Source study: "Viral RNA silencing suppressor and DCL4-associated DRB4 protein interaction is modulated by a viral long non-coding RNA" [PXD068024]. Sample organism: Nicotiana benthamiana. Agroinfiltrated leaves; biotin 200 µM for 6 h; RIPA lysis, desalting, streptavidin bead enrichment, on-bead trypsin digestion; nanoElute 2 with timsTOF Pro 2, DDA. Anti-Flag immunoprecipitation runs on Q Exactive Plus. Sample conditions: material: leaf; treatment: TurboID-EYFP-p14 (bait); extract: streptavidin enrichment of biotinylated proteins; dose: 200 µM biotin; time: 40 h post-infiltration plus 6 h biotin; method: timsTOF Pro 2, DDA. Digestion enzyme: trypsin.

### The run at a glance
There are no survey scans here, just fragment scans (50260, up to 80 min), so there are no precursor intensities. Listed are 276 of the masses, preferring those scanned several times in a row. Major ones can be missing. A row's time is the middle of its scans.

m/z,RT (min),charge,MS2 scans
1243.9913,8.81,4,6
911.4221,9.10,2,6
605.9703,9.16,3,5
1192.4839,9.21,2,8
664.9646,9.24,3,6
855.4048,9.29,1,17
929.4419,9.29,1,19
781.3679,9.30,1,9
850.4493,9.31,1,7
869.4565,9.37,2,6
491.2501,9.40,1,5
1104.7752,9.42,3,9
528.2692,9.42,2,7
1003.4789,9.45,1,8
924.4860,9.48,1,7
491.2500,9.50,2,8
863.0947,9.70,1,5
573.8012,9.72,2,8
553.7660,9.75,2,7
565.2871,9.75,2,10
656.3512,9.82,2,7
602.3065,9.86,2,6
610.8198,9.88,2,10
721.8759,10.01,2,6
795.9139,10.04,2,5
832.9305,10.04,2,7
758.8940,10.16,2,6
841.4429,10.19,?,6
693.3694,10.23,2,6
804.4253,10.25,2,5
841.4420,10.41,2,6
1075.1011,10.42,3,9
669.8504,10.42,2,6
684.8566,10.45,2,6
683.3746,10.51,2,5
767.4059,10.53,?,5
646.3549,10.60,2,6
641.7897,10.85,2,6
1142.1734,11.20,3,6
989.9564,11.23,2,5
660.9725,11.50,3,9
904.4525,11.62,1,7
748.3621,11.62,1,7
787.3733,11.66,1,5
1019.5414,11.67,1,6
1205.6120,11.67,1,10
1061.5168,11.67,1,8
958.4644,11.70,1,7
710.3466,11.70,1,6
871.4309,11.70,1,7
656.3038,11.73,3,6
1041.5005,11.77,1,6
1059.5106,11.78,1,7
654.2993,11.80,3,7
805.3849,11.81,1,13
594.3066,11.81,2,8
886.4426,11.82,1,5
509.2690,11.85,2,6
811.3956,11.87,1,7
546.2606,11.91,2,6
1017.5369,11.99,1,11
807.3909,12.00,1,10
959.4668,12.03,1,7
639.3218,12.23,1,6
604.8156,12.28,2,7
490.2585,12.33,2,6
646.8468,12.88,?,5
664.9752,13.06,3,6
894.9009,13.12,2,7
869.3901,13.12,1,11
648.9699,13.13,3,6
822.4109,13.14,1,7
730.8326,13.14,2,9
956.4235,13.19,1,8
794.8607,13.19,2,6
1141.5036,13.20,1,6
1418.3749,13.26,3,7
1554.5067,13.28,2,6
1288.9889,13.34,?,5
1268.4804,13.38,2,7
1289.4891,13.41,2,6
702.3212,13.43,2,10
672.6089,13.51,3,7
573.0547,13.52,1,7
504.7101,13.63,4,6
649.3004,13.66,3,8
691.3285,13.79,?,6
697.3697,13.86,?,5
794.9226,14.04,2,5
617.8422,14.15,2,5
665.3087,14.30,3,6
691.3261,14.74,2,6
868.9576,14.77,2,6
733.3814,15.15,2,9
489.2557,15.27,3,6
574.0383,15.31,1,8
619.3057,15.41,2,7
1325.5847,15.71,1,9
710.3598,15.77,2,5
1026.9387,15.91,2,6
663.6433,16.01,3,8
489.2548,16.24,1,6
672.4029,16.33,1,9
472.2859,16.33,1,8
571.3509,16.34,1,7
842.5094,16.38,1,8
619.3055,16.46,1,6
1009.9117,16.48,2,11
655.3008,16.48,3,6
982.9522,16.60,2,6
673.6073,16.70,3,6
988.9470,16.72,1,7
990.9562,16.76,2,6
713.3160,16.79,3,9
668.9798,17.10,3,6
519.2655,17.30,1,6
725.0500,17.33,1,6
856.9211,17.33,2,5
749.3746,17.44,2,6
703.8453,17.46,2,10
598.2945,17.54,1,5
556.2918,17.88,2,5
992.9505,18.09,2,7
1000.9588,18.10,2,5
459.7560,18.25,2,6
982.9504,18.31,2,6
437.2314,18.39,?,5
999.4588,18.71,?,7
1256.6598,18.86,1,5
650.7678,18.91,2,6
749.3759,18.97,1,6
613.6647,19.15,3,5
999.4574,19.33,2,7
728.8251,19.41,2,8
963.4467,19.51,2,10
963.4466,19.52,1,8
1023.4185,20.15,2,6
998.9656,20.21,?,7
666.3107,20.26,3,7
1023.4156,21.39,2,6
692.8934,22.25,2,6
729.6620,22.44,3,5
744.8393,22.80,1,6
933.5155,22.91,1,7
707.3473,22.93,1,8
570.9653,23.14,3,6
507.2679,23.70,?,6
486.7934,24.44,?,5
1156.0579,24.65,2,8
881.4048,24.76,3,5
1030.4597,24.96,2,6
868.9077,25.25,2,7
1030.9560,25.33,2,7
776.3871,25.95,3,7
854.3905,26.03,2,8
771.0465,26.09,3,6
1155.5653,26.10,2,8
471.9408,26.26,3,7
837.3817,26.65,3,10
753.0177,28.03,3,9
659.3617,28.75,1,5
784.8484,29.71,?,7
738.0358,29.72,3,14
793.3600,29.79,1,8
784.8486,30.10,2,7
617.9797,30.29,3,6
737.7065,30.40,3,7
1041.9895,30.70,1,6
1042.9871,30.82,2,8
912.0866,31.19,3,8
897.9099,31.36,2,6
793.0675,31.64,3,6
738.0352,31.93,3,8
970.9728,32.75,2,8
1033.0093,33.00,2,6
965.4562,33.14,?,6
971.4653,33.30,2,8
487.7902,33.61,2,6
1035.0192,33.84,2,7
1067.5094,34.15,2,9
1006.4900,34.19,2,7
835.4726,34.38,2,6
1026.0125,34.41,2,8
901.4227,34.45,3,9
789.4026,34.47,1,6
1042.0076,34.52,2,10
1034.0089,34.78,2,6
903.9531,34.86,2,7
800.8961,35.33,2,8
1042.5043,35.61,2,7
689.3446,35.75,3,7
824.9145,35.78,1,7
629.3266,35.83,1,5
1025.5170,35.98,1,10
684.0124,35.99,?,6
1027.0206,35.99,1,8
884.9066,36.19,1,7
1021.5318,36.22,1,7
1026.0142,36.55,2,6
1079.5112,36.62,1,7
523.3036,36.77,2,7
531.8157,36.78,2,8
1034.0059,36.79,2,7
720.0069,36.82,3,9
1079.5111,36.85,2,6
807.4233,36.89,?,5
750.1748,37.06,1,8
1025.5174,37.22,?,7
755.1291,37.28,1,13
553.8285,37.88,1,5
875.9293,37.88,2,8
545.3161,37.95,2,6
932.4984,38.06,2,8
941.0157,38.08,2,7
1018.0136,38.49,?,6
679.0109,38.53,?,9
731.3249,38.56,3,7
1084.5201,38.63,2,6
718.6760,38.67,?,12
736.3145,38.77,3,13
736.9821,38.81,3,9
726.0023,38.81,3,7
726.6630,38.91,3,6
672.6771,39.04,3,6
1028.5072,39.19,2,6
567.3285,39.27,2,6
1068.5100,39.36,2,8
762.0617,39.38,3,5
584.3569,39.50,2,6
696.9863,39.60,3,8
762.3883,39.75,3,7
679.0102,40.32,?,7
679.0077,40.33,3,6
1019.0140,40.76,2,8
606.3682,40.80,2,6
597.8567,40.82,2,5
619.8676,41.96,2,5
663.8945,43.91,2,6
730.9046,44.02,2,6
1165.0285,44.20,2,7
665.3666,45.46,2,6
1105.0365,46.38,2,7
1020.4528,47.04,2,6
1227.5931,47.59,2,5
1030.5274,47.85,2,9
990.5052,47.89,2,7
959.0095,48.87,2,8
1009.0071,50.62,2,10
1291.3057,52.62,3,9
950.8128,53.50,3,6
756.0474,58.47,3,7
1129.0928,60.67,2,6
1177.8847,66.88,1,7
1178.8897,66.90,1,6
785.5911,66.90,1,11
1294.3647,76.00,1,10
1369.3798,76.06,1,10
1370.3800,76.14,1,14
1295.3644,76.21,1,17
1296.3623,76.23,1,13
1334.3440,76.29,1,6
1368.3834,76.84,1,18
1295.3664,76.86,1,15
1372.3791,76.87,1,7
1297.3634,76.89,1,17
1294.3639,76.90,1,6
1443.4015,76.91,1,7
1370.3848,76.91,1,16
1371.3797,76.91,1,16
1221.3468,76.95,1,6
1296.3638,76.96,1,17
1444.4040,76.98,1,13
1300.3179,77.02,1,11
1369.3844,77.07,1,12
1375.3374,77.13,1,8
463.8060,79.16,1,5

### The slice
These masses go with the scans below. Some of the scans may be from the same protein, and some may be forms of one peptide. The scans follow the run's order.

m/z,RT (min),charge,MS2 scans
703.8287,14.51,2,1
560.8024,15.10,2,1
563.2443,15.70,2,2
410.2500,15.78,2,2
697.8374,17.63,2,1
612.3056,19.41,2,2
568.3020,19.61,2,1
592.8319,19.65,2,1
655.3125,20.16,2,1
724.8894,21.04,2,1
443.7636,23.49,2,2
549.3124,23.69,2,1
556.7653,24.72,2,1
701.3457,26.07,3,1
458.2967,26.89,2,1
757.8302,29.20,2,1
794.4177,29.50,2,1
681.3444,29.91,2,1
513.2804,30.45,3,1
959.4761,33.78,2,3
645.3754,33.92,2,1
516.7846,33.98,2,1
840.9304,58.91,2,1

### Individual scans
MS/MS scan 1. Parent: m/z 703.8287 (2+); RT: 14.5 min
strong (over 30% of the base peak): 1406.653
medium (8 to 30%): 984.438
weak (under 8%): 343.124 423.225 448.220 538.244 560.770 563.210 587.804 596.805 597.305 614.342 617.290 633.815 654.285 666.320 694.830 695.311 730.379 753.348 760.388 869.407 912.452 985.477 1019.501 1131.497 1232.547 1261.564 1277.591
First choice: (ac)-GDQIARGEDFEK
ID confidence: 90%
Peak annotations:
- 1406.653: precursor
- 984.438: b9
- 869.407: b8
- 694.830: precursor-18^2
- 343.124: b3
- 695.311: precursor-17^2
- 597.305: y10^2 13C
- 538.244: y4
- 587.804: y10-18^2
- 423.225: y3
- 596.805: y10^2
- 1131.497: b10
- 666.320: b6-17

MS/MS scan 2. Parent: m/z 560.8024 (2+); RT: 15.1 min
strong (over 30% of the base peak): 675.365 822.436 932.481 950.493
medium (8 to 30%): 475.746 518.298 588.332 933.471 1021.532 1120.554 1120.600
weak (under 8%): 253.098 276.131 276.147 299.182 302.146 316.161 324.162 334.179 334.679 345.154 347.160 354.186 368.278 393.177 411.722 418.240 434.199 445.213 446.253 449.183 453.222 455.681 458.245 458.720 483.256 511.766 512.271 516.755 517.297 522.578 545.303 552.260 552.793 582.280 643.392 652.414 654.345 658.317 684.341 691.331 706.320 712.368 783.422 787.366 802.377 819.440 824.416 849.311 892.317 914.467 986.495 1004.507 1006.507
First choice: VAQFSAQIEK
ID confidence: 99%
Peak annotations:
- 822.436: y7
- 675.365: y6
- 950.493: y8
- 932.481: y8-18
- 1021.532: y9
- 1120.600: precursor
- 933.471: y8-17
- 475.746: y8^2
- 588.332: y5
- 517.297: y4
- 411.722: y7^2
- 1004.507: y9-17

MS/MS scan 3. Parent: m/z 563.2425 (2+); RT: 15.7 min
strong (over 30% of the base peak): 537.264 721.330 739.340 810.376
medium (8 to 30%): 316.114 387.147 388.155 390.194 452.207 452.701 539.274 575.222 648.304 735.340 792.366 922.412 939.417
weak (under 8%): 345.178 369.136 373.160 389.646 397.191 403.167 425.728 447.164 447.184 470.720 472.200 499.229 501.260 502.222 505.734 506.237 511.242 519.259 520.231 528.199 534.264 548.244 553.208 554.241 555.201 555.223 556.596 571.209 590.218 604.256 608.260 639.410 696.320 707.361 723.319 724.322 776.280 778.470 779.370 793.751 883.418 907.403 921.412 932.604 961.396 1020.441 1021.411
First choice: GEEC(cam)LQFDK
ID confidence: 30%
Peak annotations:
- 810.376: y6
- 537.264: y4
- 316.114: b3
- 939.417: y7
- 792.366: y6-18
- 922.412: y7-17
- 520.231: y4-17
- 921.412: y7-18
- 554.241: precursor-18^2
- 571.209: b5-18
- 403.167: internal EC(cam)L
- 519.259: y4-18

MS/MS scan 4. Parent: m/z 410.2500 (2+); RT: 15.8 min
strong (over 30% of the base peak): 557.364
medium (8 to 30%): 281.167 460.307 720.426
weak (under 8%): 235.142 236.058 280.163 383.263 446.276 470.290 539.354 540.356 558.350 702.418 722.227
First choice: VYPTVIK
ID confidence: 98%
Peak annotations:
- 557.364: y5
- 720.426: y6
- 460.307: y4
- 235.142: a2
- 702.418: y6-18
- 539.354: y5-18

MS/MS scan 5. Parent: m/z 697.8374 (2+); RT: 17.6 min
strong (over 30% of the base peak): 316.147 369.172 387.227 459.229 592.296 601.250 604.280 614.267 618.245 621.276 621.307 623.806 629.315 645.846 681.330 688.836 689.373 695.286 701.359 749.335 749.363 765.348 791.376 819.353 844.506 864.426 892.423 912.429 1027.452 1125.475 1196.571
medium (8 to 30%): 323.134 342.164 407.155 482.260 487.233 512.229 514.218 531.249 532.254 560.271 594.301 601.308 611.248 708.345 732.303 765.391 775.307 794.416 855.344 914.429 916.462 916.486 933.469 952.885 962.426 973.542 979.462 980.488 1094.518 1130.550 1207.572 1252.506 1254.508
First choice: not identified

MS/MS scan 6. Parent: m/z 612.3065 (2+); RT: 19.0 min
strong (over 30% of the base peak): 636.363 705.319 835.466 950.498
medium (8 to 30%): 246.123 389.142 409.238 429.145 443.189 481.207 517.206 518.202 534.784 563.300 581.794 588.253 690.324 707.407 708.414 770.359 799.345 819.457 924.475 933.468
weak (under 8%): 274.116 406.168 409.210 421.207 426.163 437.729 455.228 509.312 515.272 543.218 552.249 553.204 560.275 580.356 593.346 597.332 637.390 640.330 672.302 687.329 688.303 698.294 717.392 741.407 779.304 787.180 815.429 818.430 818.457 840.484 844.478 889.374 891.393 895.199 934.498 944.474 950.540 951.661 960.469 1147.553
First choice: SWDQAGAVYVK
ID confidence: 99%
Peak annotations:
- 950.498: y9
- 835.466: y8
- 636.363: y6
- 389.142: b3
- 707.407: y7
- 246.123: a2
- 588.253: b5
- 517.206: b4
- 933.468: y9-17
- 409.238: y3
- 698.294: b7-18
- 274.116: b2
- 818.430: y8-17
- 560.275: y10-17^2

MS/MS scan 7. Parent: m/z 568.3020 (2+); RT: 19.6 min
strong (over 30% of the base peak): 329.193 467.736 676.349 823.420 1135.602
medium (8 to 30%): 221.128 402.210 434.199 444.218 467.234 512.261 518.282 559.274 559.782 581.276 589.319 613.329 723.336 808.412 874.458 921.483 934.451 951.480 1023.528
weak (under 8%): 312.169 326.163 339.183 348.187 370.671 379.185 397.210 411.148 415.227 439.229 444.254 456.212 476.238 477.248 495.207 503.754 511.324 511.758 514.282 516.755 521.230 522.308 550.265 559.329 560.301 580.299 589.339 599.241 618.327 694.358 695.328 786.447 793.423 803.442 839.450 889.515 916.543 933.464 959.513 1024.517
First choice: IAQFSAELEK
ID confidence: 99%
Peak annotations:
- 1135.602: precursor
- 823.420: y7
- 676.349: y6
- 467.736: y8-17^2
- 559.782: precursor-17^2
- 951.480: y8
- 467.234: y8-18^2
- 589.319: y5
- 934.451: y8-17
- 518.282: y4
- 511.758: y9^2
- 476.238: y8^2
- 618.327: b6
- 933.464: y8-18

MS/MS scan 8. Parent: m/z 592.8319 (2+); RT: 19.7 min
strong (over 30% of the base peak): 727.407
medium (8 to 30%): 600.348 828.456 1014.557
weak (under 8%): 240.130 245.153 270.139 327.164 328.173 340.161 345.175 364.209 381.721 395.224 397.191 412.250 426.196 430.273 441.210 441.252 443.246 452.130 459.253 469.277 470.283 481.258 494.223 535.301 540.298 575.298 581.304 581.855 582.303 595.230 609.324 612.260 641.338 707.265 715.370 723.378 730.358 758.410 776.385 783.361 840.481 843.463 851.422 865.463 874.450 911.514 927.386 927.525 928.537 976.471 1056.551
First choice: GISSLPNQLGAK
ID confidence: 90%
Peak annotations:
- 727.407: y7
- 1014.557: y10
- 364.209: y7^2
- 327.164: b4-18
- 840.481: y8
- 240.130: b3-18
- 927.525: y9
- 340.161: internal PNQ
- 345.175: b4
- 581.304: internal PNQLGA

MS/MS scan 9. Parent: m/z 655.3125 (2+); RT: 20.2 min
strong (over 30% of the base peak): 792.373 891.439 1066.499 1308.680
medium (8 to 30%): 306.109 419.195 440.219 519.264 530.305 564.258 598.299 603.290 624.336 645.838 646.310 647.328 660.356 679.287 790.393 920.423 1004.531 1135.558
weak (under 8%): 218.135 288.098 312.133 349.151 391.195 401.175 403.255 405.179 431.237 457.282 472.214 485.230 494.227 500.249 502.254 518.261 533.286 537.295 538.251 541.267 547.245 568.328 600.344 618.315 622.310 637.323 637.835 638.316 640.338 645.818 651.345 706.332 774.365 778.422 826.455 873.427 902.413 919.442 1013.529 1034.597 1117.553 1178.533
First choice: SSMLVLDSSNEK
ID confidence: 99%
Peak annotations:
- 792.373: y7
- 891.439: y8
- 679.287: y6
- 419.195: b4
- 564.258: y5
- 603.290: y11-17^2
- 1004.531: y9
- 920.423: b9
- 1135.558: y10
- 646.310: precursor-18^2
- 306.109: b3
- 457.282: internal MLVL
- 288.098: b3-18
- 518.261: b5
- 873.427: y8-18
- 1117.553: y10-18
- 500.249: b5-18
- 902.413: b9-18
- 774.365: y7-18

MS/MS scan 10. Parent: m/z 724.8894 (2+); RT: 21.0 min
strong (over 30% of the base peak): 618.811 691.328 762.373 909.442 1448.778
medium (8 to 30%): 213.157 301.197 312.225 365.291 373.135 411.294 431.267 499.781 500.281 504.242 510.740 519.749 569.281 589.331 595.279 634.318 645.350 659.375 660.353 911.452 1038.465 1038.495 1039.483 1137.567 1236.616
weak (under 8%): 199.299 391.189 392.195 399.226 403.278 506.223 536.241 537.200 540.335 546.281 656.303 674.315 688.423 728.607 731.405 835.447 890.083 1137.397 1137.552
First choice: LVVVEFAGKDSER
ID confidence: 99%
Peak annotations:
- 762.373: y7
- 1448.778: precursor
- 618.811: y11^2
- 691.328: y6
- 909.442: y8
- 1038.495: y9
- 519.749: y9^2
- 510.740: y9-18^2
- 213.157: b2
- 634.318: y5
- 1236.616: y11
- 569.281: y10^2
- 312.225: b3
- 411.294: b4
- 674.315: y6-17
- 540.335: b5
- 506.223: y4
- 391.189: y3
- 1137.552: y10

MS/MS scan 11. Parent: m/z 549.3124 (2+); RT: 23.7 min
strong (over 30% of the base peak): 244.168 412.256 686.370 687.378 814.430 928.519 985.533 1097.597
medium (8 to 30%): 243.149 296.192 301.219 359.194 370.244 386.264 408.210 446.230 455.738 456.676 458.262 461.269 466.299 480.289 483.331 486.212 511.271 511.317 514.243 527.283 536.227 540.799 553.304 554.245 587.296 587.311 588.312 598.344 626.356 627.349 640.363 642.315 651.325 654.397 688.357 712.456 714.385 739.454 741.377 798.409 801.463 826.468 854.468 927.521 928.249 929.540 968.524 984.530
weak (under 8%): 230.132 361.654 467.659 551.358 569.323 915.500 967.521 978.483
First choice: LGLQVEVDPK
ID confidence: 99%
Peak annotations:
- 814.430: y7
- 412.256: b4
- 686.370: y6
- 244.168: y2
- 984.530: y9
- 483.331: a5
- 359.194: y3
- 587.311: y5
- 511.317: b5
- 640.363: b6
- 540.799: precursor-17^2
- 854.468: b8
- 458.262: y4
- 826.468: a8
- 927.521: y8
- 967.521: y9-17

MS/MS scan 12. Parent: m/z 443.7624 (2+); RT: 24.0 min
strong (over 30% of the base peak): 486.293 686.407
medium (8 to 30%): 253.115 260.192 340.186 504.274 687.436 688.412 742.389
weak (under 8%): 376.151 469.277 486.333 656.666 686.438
First choice: TVSLPELK
ID confidence: 70%
Peak annotations:
- 686.407: y6
- 486.293: y4
- 340.186: internal LPE
- 260.192: y2

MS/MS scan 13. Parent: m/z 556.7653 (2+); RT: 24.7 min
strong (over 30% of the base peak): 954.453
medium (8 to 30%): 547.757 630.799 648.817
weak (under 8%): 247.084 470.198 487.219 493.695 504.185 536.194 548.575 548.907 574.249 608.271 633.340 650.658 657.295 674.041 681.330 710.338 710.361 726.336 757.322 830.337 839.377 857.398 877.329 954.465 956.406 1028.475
First choice: GTPFDFTAEK
ID confidence: 90%
Peak annotations:
- 954.453: y8
- 547.757: precursor-18^2
- 710.338: y6
- 608.271: internal PFDFT
- 857.398: y7
- 839.377: y7-18

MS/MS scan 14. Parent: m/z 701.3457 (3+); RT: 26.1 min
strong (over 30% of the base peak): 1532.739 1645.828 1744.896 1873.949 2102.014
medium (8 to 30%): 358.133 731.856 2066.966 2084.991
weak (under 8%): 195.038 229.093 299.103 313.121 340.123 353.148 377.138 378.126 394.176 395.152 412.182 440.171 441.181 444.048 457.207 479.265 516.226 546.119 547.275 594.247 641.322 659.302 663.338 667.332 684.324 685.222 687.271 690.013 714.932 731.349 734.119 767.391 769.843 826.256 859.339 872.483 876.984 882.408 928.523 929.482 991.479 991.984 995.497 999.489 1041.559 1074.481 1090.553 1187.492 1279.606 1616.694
First choice: NNEVLAEEITERDEEALK
ID confidence: 90%
Peak annotations:
- 1645.828: y14
- 2102.014: precursor
- 1744.896: y15
- 1873.949: y16
- 1532.739: y13
- 358.133: b3
- 731.856: y12^2 13C
- 457.207: b4
- 229.093: b2
- 440.171: b4-17
- 731.349: y12^2
- 340.123: b3-18
- 1090.553: y9
- 641.322: b6

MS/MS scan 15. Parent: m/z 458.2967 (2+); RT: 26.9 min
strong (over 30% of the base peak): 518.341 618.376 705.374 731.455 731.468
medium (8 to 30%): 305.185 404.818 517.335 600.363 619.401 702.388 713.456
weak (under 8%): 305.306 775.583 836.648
First choice: AILTLVGTK
ID confidence: 99%
Peak annotations:
- 618.376: y6
- 731.468: y7
- 305.185: y3
- 713.456: y7-18
- 517.335: y5
- 600.363: y6-18

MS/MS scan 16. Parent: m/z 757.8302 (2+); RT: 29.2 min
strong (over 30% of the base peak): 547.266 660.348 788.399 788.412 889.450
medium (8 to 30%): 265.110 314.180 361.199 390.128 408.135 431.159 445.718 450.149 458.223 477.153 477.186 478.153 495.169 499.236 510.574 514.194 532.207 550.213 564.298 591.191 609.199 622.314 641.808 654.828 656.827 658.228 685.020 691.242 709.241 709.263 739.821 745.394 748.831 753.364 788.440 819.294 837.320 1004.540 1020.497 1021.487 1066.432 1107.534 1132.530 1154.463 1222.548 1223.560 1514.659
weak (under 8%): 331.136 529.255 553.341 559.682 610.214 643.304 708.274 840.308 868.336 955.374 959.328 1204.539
First choice: EYDSMTQLDAWR
ID confidence: 99%
Peak annotations:
- 889.450: y7
- 660.348: y5
- 788.399: y6
- 547.266: y4
- 1514.659: precursor
- 1020.497: y8
- 837.320: b7-18
- 361.199: y2
- 1107.534: y9
- 458.223: internal TQLD
- 390.128: b3-18
- 709.241: b6-18
- 495.169: b4
- 408.135: b3
- 1154.463: b10
- 748.831: precursor-18^2
- 477.153: b4-18
- 1222.548: y10
- 529.255: y4-18
- 1204.539: y10-18

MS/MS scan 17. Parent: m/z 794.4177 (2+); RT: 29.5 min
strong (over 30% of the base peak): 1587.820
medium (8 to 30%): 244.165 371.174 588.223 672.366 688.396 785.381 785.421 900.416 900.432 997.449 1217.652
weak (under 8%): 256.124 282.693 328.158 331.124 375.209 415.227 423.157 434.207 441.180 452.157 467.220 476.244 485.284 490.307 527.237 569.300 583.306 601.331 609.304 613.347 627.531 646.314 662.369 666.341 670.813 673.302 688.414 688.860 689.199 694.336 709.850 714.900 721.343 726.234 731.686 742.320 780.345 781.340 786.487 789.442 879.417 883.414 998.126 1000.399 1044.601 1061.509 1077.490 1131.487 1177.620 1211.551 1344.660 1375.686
First choice: C(cam)PISSQNIPTFVPK
ID confidence: 90%
Peak annotations:
- 1587.820: precursor
- 688.396: y6
- 785.421: precursor-18^2
- 371.174: b3
- 1217.652: y11
- 244.165: y2
- 900.432: b8
- 490.307: y4
- 1344.660: b12
- 883.414: b8-17
- 527.237: b5-18
- 673.302: b6

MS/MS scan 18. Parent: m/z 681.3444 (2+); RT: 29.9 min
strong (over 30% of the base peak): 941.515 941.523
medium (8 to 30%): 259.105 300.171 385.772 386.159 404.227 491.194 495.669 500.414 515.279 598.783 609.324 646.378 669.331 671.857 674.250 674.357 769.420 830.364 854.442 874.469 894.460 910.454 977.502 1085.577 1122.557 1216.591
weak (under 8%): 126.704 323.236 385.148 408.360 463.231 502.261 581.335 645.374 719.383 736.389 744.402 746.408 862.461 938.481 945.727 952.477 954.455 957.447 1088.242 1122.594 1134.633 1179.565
First choice: EFGSPGLGNVAWK
ID confidence: 90%
Peak annotations:
- 941.523: y9
- 404.227: y3
- 1085.577: y11
- 259.105: b2-18
- 674.357: y6

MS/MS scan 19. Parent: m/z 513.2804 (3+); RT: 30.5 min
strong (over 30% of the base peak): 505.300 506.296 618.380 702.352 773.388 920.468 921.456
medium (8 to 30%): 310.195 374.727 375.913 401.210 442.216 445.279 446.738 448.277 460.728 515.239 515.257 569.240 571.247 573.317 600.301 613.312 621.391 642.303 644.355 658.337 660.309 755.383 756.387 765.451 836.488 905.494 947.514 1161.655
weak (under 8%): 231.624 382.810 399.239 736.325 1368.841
First choice: MKEIAEAFLGTTVK
ID confidence: 90%
Peak annotations:
- 618.380: y6
- 773.388: b7
- 505.300: y5
- 702.352: b6
- 920.468: b8
- 460.728: b8^2
- 836.488: y8
- 573.317: b5
- 765.451: y7
- 448.277: y4
- 947.514: y9-18
- 755.383: b7-18

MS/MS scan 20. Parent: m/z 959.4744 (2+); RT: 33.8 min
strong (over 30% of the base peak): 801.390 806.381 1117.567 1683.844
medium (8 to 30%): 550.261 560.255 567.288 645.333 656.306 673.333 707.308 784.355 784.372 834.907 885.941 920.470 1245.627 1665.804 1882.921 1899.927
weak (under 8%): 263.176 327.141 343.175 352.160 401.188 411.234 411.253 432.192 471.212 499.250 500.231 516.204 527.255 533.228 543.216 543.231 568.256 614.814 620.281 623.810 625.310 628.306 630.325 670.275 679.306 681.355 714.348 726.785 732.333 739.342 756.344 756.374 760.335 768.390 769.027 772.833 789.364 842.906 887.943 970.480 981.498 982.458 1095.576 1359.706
First choice: FSPNNLQPTIVSGSWDR
ID confidence: 50%
Not ruled out: FSPNNIQPTIVSGSWDR (50%)
The sequence fits with Ile and with Leu.
Peak annotations under the best match:
- 1117.567: y10
- 1683.844: y15
- 801.390: b7
- 806.381: y7
- 1245.627: y11
- 707.308: y6
- 567.288: internal PNNLQ
- 673.333: b6
- 656.306: b6-17
- 645.333: a6
- 885.941: y16^2
- 620.281: y5
- 543.216: b5-17
- 982.458: b9-17

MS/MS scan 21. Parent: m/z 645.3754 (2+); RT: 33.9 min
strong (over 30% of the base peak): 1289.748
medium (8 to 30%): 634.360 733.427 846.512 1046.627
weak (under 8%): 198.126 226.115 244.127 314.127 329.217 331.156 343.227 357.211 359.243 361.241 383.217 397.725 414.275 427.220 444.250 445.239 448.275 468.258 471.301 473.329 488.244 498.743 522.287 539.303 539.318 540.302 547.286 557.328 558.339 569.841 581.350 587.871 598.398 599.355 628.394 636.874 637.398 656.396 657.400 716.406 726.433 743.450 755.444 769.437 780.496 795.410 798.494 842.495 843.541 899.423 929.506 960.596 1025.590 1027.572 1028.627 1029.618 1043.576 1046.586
First choice: DKSIIVWSITK
ID confidence: 35%
Not ruled out: DKSLIVWSLTK (30%); DKSIIVWSLTK (30%)
The sequence fits with Ile and with Leu.
Peak annotations under the best match:
- 1289.748: precursor
- 846.512: y7
- 733.427: y6
- 1046.627: y9
- 634.360: y5
- 448.275: y4
- 587.871: y10^2
- 226.115: b2-18
- 1029.618: y9-17
- 557.328: b5
- 444.250: b4
- 539.318: b5-18
- 329.217: internal KSI
- 427.220: b4-17
- 636.874: precursor-17^2
- 331.156: b3
- 244.127: b2
- 361.241: y3
- 716.406: y6-17
- 1028.627: y9-18
- 540.302: b5-17
- 471.301: y8-18^2
- 929.506: b8
- 656.396: b6

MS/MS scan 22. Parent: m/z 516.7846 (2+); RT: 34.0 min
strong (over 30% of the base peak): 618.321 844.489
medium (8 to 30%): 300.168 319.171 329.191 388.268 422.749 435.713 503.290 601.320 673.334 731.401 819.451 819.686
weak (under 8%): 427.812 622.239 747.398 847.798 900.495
First choice: STLLDALSGR
ID confidence: 98%
Peak annotations:
- 618.321: y6
- 844.489: y8
- 731.401: y7
- 319.171: y3
- 503.290: y5
- 422.749: y8^2
- 601.320: b6

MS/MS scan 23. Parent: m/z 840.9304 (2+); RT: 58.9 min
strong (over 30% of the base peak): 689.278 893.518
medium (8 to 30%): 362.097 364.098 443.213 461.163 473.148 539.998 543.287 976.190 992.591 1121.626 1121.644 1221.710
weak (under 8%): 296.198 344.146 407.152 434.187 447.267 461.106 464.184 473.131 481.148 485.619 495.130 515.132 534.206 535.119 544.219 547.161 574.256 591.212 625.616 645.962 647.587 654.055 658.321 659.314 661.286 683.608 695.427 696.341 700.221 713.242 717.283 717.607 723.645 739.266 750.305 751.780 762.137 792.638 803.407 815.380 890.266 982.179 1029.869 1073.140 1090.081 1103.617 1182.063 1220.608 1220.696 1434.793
First choice: DMDVVEVPTFLFIR
ID confidence: 99%
Peak annotations:
- 893.518: y7
- 689.278: b6
- 362.097: b3
- 461.163: b4
- 992.591: y8
- 1121.644: y9
- 443.213: internal DVVE
- 447.267: y7^2
- 1220.696: y10
- 1103.617: y9-18
- 661.286: a6
- 1434.793: y12
- 695.427: y5

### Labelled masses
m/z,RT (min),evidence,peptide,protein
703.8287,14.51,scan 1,(ac)-GDQIARGEDFEK,Alpha-soluble NSF attachment protein (A0A1U7Y9B4)
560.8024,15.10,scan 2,VAQFSAQIEK,Alpha-soluble NSF attachment protein (A0A1U7Y9B4)
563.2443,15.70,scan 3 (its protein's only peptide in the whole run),GEEC(cam)LQFDK (only a guess),"Reverse transcriptase domain-containing protein (A0A1S4DP76), if the peptide is right (rests on one peptide)"
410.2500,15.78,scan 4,VYPTVIK,"Thioredoxin-like protein CDSP32, chloroplastic (A0A1U7VUN9)"
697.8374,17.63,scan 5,not assigned,-
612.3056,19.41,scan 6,SWDQAGAVYVK,Alpha-soluble NSF attachment protein (A0A1U7Y9B4)
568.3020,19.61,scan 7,IAQFSAELEK,a variant or close relative of Alpha-soluble NSF attachment protein (A0A1U7Y9B4)
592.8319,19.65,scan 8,GISSLPNQLGAK,Aspartic proteinase nepenthesin-2-like (A0A1U7WNC2)
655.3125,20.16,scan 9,SSMLVLDSSNEK,Aspartic proteinase nepenthesin-2-like (A0A1U7WNC2)
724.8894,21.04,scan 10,LVVVEFAGKDSER,"Thioredoxin-like protein CDSP32, chloroplastic (A0A1U7VUN9)"
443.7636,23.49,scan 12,TVSLPELK (uncertain),"Aspartic proteinase nepenthesin-2-like (A0A1U7WNC2), if the peptide is right"
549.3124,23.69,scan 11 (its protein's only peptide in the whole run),LGLQVEVDPK,Ataxin-10 isoform X1 (A0A1U7YKI5) (rests on one peptide)
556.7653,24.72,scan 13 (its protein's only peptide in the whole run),GTPFDFTAEK,Aldose 1-epimerase (A0A1U7VEC8) (rests on one peptide)
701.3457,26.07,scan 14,NNEVLAEEITERDEEALK,NAP1;2
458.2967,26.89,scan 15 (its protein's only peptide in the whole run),AILTLVGTK,Transducin beta-like protein 2 (A0A1U7V836) (rests on one peptide)
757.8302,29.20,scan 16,EYDSMTQLDAWR,Alpha-soluble NSF attachment protein (A0A1U7Y9B4)
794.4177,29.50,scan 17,C(cam)PISSQNIPTFVPK,a variant or close relative of Aspartic proteinase nepenthesin-2-like (A0A1U7WNC2)
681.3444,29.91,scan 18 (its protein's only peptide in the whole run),EFGSPGLGNVAWK,Cellulose synthase (A0A1U7YBQ4) (rests on one peptide)
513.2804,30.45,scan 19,MKEIAEAFLGTTVK,Heat shock cognate 70 kDa protein 2 (A0A1U7X1S7)
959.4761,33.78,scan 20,FSPNNLQPTIVSGSWDR (I or L uncertain),a variant or close relative of Guanine nucleotide-binding protein subunit beta-like protein (A0A1U7WN71)
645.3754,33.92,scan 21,DKSIIVWSITK (I or L uncertain),Guanine nucleotide-binding protein subunit beta-like protein (A0A1U7WN71)
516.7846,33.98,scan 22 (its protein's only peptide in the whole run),STLLDALSGR,ABC transporter G family member 11 (A0A1U7X3A0) (rests on one peptide)
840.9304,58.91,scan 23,DMDVVEVPTFLFIR,"Thioredoxin-like protein CDSP32, chloroplastic (A0A1U7VUN9)"

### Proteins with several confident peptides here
- Scans 1, 2, 6, 7 and 16: 5 peptides of Alpha-soluble NSF attachment protein (LOC104244747, A0A1U7Y9B4, Nicotiana sylvestris) or of its close relatives.
- Scans 4, 10 and 23: 3 peptides of Thioredoxin-like protein CDSP32, chloroplastic (LOC104220822, A0A1U7VUN9, Nicotiana sylvestris). These scans cover residues 88-100, 218-224 and 252-265 of its 295 residues.
- Scans 8, 9 and 17: 3 peptides of Aspartic proteinase nepenthesin-2-like (LOC104229193, A0A1U7WNC2, Nicotiana sylvestris) or of its close relatives. Scan 12 may belong here too.
- Scans 20 and 21: 2 peptides of Guanine nucleotide-binding protein subunit beta-like protein (LOC104225937, A0A1U7WN71, Nicotiana sylvestris) or of its close relatives.